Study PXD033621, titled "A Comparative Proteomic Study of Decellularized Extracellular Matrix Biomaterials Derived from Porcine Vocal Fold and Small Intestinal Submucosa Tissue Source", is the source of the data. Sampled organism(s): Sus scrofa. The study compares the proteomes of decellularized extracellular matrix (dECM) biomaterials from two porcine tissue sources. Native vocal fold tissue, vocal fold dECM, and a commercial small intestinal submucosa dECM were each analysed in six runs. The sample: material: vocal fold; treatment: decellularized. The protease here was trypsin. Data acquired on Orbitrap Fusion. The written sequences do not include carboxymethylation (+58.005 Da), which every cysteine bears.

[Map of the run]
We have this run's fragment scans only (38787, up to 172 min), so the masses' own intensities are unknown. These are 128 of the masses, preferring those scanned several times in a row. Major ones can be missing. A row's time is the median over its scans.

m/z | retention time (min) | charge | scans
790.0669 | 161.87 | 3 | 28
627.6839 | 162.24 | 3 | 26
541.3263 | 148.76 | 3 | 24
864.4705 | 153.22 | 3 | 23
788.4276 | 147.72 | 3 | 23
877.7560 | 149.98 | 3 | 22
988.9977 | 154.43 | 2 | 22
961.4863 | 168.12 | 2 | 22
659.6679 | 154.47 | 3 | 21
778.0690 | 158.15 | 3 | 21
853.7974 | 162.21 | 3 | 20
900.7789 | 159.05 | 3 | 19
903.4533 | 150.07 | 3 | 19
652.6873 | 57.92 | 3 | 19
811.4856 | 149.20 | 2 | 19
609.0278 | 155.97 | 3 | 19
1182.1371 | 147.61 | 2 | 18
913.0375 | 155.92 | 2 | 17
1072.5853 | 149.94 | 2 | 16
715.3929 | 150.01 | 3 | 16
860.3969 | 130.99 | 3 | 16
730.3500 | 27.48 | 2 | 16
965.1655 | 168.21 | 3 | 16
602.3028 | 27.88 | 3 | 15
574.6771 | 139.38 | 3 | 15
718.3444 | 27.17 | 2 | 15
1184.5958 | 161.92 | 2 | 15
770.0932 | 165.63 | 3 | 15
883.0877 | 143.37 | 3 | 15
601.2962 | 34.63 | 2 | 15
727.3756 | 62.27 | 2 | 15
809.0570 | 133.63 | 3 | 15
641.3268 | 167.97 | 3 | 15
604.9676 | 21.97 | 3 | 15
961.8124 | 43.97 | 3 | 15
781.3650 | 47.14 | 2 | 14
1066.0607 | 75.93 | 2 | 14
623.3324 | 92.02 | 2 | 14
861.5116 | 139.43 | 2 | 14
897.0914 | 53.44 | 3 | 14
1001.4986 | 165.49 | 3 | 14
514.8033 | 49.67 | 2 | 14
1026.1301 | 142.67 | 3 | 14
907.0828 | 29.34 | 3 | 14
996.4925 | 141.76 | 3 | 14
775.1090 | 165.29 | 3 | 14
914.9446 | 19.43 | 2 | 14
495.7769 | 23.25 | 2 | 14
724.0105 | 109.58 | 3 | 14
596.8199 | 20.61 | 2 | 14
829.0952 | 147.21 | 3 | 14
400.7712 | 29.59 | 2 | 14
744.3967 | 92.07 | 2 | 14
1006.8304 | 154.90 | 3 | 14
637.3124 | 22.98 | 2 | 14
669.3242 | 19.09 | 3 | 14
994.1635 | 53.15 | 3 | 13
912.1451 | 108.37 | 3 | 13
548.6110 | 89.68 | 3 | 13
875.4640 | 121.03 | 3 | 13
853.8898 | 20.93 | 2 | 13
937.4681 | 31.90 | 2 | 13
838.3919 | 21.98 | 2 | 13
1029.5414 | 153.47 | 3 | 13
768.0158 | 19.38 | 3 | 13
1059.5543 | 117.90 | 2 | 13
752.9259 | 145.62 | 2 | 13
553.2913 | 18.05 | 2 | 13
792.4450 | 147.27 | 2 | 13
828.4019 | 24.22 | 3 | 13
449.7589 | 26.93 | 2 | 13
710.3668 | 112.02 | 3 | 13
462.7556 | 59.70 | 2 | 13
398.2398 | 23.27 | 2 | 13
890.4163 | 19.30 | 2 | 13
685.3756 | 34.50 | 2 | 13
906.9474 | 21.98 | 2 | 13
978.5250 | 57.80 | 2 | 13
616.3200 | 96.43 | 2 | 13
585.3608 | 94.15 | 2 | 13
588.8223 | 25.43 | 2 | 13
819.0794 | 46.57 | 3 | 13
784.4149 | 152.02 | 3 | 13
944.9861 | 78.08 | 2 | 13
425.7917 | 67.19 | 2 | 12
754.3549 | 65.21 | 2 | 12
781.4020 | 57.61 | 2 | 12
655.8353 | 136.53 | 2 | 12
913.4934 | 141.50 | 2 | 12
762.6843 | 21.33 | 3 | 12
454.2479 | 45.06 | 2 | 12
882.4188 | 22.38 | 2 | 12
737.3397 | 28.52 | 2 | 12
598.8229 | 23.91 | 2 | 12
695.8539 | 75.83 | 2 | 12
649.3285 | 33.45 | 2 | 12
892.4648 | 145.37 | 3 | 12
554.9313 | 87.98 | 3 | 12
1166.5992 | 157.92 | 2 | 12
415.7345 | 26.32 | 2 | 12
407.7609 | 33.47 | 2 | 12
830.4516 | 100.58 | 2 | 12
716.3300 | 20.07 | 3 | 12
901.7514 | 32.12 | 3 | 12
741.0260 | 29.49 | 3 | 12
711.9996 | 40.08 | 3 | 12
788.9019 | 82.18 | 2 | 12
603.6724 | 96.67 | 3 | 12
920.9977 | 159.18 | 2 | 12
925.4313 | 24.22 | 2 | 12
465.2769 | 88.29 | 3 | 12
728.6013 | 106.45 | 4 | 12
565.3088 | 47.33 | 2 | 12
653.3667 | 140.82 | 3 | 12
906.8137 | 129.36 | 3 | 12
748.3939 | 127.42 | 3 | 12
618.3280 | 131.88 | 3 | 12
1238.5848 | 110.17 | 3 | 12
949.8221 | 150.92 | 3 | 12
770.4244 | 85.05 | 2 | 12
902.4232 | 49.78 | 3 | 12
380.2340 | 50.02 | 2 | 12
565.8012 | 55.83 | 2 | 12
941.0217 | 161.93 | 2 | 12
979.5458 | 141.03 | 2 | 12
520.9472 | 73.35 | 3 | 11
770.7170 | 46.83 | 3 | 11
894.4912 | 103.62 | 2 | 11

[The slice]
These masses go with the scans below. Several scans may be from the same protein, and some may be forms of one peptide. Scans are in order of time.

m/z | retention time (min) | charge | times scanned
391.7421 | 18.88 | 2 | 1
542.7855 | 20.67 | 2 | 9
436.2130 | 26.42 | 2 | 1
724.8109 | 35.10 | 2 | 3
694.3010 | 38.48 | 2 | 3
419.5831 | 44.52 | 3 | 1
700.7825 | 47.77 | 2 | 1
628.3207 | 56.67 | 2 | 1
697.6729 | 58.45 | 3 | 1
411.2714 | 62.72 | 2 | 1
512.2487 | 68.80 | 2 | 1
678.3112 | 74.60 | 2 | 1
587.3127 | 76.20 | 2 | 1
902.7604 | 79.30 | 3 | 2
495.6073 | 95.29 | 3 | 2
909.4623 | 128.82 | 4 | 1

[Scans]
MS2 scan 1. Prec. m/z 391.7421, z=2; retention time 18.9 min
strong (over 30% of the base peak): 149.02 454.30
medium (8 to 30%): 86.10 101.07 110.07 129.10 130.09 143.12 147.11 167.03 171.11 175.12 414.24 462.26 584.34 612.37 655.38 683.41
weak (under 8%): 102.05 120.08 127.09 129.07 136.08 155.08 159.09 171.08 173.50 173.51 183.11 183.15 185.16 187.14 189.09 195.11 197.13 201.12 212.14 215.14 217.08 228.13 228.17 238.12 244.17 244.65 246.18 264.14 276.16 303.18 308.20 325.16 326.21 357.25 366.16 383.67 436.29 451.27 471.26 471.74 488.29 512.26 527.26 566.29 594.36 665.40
Marked peaks:
y1 +K 147.11
y3 +PI 357.25
y4 +P 454.30
y6 +GT 612.37
y7 +A 683.41
b2 +VA 171.11
b3 +G 228.13
y1-H2O 129.10
y1-NH3 130.09
y4-H2O 436.29
y6-H2O 594.36
y7-H2O 665.40
a2 143.12
int. PPI 308.20
imm(L/I) 86.10
Putative peptide: VAGTPPIK - high

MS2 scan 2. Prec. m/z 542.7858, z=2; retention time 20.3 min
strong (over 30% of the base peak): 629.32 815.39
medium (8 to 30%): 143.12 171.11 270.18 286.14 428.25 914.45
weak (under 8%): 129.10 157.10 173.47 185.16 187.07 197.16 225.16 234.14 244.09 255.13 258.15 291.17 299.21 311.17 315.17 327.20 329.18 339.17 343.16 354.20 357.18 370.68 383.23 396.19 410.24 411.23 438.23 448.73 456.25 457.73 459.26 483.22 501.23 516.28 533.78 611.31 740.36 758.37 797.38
Marked peaks: no assignments
Putative peptide: unassigned

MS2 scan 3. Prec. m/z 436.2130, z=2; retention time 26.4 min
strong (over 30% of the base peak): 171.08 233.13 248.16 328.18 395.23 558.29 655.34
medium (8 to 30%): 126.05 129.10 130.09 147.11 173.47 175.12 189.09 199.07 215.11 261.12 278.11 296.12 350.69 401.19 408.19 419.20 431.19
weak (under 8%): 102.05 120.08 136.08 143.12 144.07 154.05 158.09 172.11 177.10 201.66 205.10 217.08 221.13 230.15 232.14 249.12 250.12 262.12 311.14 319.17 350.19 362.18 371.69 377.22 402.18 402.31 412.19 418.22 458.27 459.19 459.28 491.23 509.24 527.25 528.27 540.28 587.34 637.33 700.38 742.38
Marked peaks:
y1 +K 147.11
y2 +T 248.16
y3 +F 395.23
y4 +Y 558.29
y5 +P 655.34
y5²⁺ 328.18
y6 +S 742.38
y6²⁺ 371.69
b2 +ES 217.08
y1-H2O 129.10
y1-NH3 130.09
y2-H2O 230.15
y3-H2O 377.22
y4-H2O 540.28
y5-H2O 637.33
y5-H2O²⁺ 319.17
b2-H2O 199.07
b3-H2O 296.12
b4-H2O 459.19
a1 102.05
a2 189.09
int. FT-CO 221.13
int. PY-CO 233.13
int. FT 249.12
int. PY 261.12
int. YF 311.14
int. PYF 408.19
int. YFT 412.19
int. PYFT 509.24
imm(F) 120.08
imm(Y) 136.08
Putative peptide: ESPYFTK - high

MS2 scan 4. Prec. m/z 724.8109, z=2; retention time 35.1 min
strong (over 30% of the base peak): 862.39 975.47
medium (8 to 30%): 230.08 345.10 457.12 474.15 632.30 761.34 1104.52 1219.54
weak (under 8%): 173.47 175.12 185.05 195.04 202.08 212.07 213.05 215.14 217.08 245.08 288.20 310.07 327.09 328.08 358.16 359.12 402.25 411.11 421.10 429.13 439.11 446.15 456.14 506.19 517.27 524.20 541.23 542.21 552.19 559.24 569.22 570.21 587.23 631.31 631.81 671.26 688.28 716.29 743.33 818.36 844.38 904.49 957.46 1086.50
Marked peaks:
y1 +R 175.12
y2 +I 288.20
y3 +N 402.25
y4 +D 517.27
y5 +D 632.30
y6 +E 761.34
y7 +T 862.39
y8 +I 975.47
y9 +E 1104.52
y10 +D 1219.54
b2 +DN 230.08
b3 +D 345.10
b4 +E 474.15
b5 +I 587.23
b6 +T 688.28
y6-H2O 743.33
y7-H2O 844.38
y8-H2O 957.46
y9-H2O 1086.50
b2-H2O 212.07
b2-NH3 213.05
b3-H2O 327.09
b3-NH3 328.08
b4-H2O 456.14
b4-NH3 457.12
b5-H2O 569.22
b5-NH3 570.21
b6-NH3 671.26
a2 202.08
a4 446.15
a5 559.24
precursor-NH3²⁺ 716.29
int. IT 215.14
int. DE-CO 217.08
int. DE 245.08
int. DEI 358.16
int. NDE 359.12
Putative peptide: DNDEITEDDNIR - high

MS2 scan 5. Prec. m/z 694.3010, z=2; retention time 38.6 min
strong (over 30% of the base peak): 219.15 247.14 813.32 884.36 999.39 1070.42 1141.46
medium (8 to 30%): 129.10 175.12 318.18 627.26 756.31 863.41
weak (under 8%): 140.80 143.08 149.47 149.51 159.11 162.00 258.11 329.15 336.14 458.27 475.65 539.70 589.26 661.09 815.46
Marked peaks:
y1 +R 175.12
y2 +C 336.14
y4 +YQ 627.26
y5 +E 756.31
y6 +G 813.32
y7 +A 884.36
y8 +D 999.39
y9 +A 1070.42
y10 +A 1141.46
b2 +FV 247.14
b3 +A 318.18
a2 219.15
int. AA 143.08
int. AAD 258.11
int. AADA 329.15
Putative peptide: FVAADAGEYQCR - high

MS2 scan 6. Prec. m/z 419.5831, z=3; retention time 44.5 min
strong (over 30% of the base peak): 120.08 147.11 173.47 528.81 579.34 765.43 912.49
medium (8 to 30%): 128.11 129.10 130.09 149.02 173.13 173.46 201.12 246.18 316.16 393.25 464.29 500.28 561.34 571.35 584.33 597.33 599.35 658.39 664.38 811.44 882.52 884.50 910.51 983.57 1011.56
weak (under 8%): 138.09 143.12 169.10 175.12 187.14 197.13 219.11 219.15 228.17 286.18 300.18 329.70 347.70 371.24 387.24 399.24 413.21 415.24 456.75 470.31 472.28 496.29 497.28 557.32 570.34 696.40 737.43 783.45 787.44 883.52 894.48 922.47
Marked peaks:
y1 +K 147.11
y2 +V 246.18
y3 +F 393.25
y3²⁺ 197.13
y4 +A 464.29
y5 +P 561.34
y6 +P 658.39
y6²⁺ 329.70
y7 +E 787.44
y9²⁺ +LR 528.81
y10²⁺ +T 579.34
b2 +VT 201.12
b4 +LR 470.31
b5 +E 599.35
b5²⁺ 300.18
b6 +P 696.40
b9 +PAF 1011.56
y1-H2O 129.10
y1-NH3 130.09
y2-H2O 228.17
y10-H2O²⁺ 570.34
b9-H2O²⁺ 497.28
a2 173.13
a5 571.35
a9 983.57
int. PA 169.10
int. AF 219.11
int. PAF 316.16
int. TLR 371.24
int. LRE 399.24
int. PAFV 415.24
int. LREP 496.29
int. TLRE 500.28
imm(F) 120.08
Putative peptide: VTLREPPAFVK - high

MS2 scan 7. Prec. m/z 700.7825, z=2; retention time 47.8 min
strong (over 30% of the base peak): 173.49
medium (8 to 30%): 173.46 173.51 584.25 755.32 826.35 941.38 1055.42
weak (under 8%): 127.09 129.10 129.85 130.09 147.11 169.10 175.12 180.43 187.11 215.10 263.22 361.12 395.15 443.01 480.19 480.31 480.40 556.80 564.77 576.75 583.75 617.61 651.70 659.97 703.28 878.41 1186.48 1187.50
Marked peaks:
y1 +R 175.12
y4 +FTC 584.25
y6 +GN 755.32
y7 +A 826.35
y8 +D 941.38
y9 +N 1055.42
y10 +M 1186.48
b2 +VD 215.10
b7 703.28
a2 187.11
int. DMN 361.12
Putative peptide: VDMNDAGNFTCR - high

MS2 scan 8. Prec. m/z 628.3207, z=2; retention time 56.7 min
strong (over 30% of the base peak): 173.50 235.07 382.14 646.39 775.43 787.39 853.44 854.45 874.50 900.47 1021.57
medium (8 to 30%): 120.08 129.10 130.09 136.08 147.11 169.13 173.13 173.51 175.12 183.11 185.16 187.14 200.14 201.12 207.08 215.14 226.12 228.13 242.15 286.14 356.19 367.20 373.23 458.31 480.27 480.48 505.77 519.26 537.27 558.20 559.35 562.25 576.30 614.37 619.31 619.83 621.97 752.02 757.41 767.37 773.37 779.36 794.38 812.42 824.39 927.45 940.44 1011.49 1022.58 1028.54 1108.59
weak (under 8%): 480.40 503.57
Marked peaks:
y1 +R 175.12
y4 +AVL 458.31
y5 +T 559.35
y6 +S 646.39
y7 +E 775.43
y8 +V 874.50
y9 +F 1021.57
y10 +S 1108.59
b2 +M[Oxidation]S 235.07
b3 +F 382.14
y7-H2O 757.41
a2 207.08
precursor-H2O²⁺ 619.31
imm(F) 120.08
Putative peptide: M[Oxidation]SFVESTAVLR - high

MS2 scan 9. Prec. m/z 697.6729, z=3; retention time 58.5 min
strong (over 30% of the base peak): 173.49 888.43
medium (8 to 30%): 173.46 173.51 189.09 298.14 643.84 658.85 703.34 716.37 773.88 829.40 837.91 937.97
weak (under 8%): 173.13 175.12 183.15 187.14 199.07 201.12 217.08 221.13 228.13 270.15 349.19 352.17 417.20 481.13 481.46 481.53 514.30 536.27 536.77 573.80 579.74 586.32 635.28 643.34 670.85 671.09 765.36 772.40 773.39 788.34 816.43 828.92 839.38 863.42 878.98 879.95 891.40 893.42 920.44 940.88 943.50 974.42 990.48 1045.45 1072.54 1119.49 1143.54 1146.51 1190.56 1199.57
Marked peaks:
y3 +MAK 349.19
y10²⁺ 573.80
y12²⁺ +GI 658.85
y13²⁺ +N[Deamidated] 716.37
y14²⁺ +D 773.88
y15²⁺ +Q 837.91
y16²⁺ +T 888.43
y17²⁺ +V 937.97
b2 +DT 217.08
b4 +VT 417.20
y2-NH3 201.12
y14-NH3²⁺ 765.36
y15-NH3²⁺ 829.40
b2-H2O 199.07
b3-H2O 298.14
a2 189.09
Putative peptide: DTVTQDN[Deamidated]GIRPSSLEQMAK - high

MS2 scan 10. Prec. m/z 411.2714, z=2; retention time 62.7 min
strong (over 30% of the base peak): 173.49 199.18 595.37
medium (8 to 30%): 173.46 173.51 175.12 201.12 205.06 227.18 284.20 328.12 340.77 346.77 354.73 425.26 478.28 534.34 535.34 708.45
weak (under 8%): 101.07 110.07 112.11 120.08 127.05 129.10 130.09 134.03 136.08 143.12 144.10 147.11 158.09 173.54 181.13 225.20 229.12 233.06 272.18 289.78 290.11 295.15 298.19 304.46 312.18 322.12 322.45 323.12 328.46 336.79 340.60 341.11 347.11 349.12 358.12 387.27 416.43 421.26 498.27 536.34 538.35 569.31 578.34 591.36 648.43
Marked peaks:
y1 +R 175.12
y2 +H 312.18
y3 +L 425.26
y4 +L 538.35
y5 +G 595.37
y5²⁺ 298.19
y6 +L 708.45
y6²⁺ 354.73
b2 +LL 227.18
b3 +G 284.20
y1-NH3 158.09
y2-NH3 295.15
y5-NH3 578.34
a2 199.18
int. GLLH 421.26
imm(H) 110.07
Putative peptide: LLGLLHR - fairly high; else LLGLIHR - very low

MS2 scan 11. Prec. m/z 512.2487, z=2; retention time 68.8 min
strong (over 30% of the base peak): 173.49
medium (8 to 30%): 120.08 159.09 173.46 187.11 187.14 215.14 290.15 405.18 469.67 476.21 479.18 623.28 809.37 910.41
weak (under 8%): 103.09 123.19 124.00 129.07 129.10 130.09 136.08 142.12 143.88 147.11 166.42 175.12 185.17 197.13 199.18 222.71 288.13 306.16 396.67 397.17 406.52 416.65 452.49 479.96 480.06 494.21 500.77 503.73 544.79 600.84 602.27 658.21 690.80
Marked peaks:
y1 +R 175.12
y2 +D 290.15
y3 +N[Deamidated] 405.18
y4 +A 476.21
y5 +F 623.28
y6 +W 809.37
y7 +T 910.41
b2 +IT 215.14
y6-NH3²⁺ 396.67
b2-H2O 197.13
a2 187.14
imm(F) 120.08
imm(W) 159.09
Putative peptide: ITWFAN[Deamidated]DR - high

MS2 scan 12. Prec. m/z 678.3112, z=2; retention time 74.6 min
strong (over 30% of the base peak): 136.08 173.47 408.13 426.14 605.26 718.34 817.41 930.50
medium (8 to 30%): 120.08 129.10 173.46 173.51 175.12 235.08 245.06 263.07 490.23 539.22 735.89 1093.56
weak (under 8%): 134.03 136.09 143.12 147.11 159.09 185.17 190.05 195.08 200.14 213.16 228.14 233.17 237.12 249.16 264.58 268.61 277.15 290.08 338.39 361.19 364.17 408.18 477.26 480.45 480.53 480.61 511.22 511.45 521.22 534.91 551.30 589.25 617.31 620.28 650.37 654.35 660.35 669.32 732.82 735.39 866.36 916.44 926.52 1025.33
Marked peaks:
y1 +R 175.12
y3 +AD 361.19
y4 +E 490.23
y5 +D 605.26
y6 +L 718.34
y7 +V 817.41
y8 +L 930.50
y9 +Y 1093.56
b2 +CT 263.07
b3 +Y 426.14
b4 +L 539.22
b2-H2O 245.06
b3-H2O 408.13
b4-H2O 521.22
b5-H2O 620.28
a1 134.03
a2 235.08
a4 511.22
int. LV-CO 185.17
int. LV 213.16
int. YL-CO 249.16
int. YL 277.15
imm(Y) 136.08
Putative peptide: CTYLVLDEADR - high

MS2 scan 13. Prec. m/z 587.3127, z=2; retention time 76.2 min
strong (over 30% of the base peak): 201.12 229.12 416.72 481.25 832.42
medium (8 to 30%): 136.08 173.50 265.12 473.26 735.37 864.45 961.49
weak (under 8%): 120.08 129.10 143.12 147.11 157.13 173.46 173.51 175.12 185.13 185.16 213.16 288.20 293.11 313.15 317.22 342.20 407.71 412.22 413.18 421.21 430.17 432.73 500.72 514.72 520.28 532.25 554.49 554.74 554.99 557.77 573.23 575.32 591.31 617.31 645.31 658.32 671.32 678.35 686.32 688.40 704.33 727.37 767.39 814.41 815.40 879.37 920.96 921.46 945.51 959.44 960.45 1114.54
Marked peaks:
y1 +K 147.11
y3 +CL 421.21
y4 +V 520.28
y5 +A 591.31
y6 +S 678.35
y7 +G 735.37
y8 +P 832.42
y8²⁺ 416.72
y9 +L 945.51
y9²⁺ 473.26
b2 +DI 229.12
b3 +L 342.20
y1-H2O 129.10
y8-H2O 814.41
y8-NH3 815.40
y8-H2O²⁺ 407.71
a2 201.12
int. PGSA 313.15
int. PGSAV 412.22
int. PGSAVC 573.23
Putative peptide: DILPGSAVCLK - high

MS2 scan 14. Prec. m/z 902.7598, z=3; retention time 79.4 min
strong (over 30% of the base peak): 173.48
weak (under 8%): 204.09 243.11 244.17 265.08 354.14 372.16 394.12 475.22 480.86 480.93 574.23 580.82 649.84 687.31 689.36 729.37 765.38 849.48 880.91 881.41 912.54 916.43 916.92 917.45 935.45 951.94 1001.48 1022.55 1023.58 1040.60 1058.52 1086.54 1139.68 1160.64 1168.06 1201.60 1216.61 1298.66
Marked peaks:
y2 +PK 244.17
y14²⁺ 729.37
y17²⁺ +CAA 880.91
y18²⁺ +A 916.43
y19²⁺ +A 951.94
y20²⁺ +V 1001.48
y22²⁺ +GL 1086.54
y23²⁺ +Y 1168.06
b4 372.16
y6-NH3 689.36
b4-H2O 354.14
b6-H2O 574.23
b7-H2O 687.31
y17²⁺ isotope 881.41
Putative peptide: EGGQYGLVAACAAGGQGHAMIVEAYPK - fairly high

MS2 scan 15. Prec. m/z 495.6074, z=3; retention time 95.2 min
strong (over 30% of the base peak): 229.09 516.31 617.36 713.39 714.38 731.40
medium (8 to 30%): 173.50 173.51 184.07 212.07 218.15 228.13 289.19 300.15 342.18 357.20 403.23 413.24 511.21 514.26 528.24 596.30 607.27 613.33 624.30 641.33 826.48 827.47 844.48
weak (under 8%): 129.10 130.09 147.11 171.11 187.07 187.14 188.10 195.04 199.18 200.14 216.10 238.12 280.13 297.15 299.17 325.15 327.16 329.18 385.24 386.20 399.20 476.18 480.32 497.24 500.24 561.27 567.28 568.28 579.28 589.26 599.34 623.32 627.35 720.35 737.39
Marked peaks:
y1 +K 147.11
y2 +A 218.15
y3 +A 289.19
y4 +N 403.23
y5 +L 516.31
y6 +T 617.36
y7 +N 731.40
y8 +I 844.48
b2 +NN 229.09
b3 +L 342.18
b4 +G 399.20
b5 +E 528.24
b6 +L 641.33
y1-H2O 129.10
y1-NH3 130.09
y2-H2O 200.14
y4-NH3 386.20
y6-H2O 599.34
y7-H2O 713.39
y7-NH3 714.38
y7-H2O²⁺ 357.20
y8-H2O 826.48
y8-NH3 827.47
b2-NH3 212.07
b3-NH3 325.15
b5-NH3 511.21
b6-NH3 624.30
b7-NH3 737.39
a5 500.24
a6 613.33
int. LG 171.11
int. GE 187.07
int. NT-CO 188.10
int. NT 216.10
int. NL 228.13
int. LNA 299.17
int. LGE 300.15
int. INT 329.18
int. LGEL 413.24
Putative peptide: NNLGELINTLNAAK - high

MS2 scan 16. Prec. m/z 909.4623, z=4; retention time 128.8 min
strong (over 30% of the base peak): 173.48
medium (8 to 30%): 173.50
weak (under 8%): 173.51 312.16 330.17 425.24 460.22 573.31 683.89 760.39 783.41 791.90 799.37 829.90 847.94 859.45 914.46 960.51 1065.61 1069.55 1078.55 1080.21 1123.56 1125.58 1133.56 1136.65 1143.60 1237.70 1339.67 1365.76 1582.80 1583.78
Marked peaks:
y9 1065.61
y10 +A 1136.65
y11 +T 1237.70
y13 +GA 1365.76
y15²⁺ +AE 783.41
y16²⁺ +E 847.94
y22³⁺ 760.39
b9 914.46
b13-NH3 1339.67
Putative peptide: VAAGVLCELAQDKEAAEAIEAEGATAPLTELLHSR - low
Apparently also in the isolation window: DLTIQPSFQLPFNTYTVQAGEDLK (3+), giving b3 330.17, y9 960.51, y10 1123.56, b10 1143.60

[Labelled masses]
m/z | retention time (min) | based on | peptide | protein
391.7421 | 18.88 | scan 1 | VAGTPPIK | Ig-like domain-containing protein (A0A5G2QM05)
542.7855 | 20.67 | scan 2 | unknown | -
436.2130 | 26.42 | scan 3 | ESPYFTK | Ig-like domain-containing protein (A0A5G2QM05)
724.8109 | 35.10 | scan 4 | DNDEITEDDNIR | Ig-like domain-containing protein (A0A5G2QM05)
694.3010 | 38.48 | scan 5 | FVAADAGEYQCR | Ig-like domain-containing protein (A0A5G2QM05)
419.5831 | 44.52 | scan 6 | VTLREPPAFVK | Ig-like domain-containing protein (A0A5G2QM05)
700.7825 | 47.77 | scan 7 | VDMNDAGNFTCR | Ig-like domain-containing protein (A0A5G2QM05)
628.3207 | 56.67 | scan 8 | M[Oxidation]SFVESTAVLR | Ig-like domain-containing protein (A0A5G2QM05)
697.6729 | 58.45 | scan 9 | DTVTQDN[Deamidated]GIRPSSLEQMAK | HADHB
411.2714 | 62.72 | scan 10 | LLGLLHR | HADHB
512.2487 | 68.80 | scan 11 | ITWFAN[Deamidated]DR | Ig-like domain-containing protein (A0A5G2QM05)
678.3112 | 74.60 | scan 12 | CTYLVLDEADR | DDX17
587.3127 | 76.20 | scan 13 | DILPGSAVCLK | Ig-like domain-containing protein (A0A5G2QM05)
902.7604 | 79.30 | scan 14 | EGGQYGLVAACAAGGQGHAMIVEAYPK | HADHB
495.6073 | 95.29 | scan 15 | NNLGELINTLNAAK | TPI1
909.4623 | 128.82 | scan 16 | VAAGVLCELAQDKEAAEAIEAEGATAPLTELLHSR (uncertain) | CTNNB1, if the peptide is right

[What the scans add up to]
- Scans 1, 3, 4, 5, 6, 7, 8, 11 and 13: 9 peptides of Ig-like domain-containing protein (A0A5G2QM05). These scans cover residues 134-145, 175-185, 282-297, 307-317, 350-356, 414-425, 439-449 and 481-492 of its 545 residues.
- Scans 9, 10 and 14: 3 peptides of Trifunctional enzyme subunit beta, mitochondrial (HADHB, A0A8D1Q0S6). These scans cover residues 68-74, 257-275 and 432-458 of its 458 residues.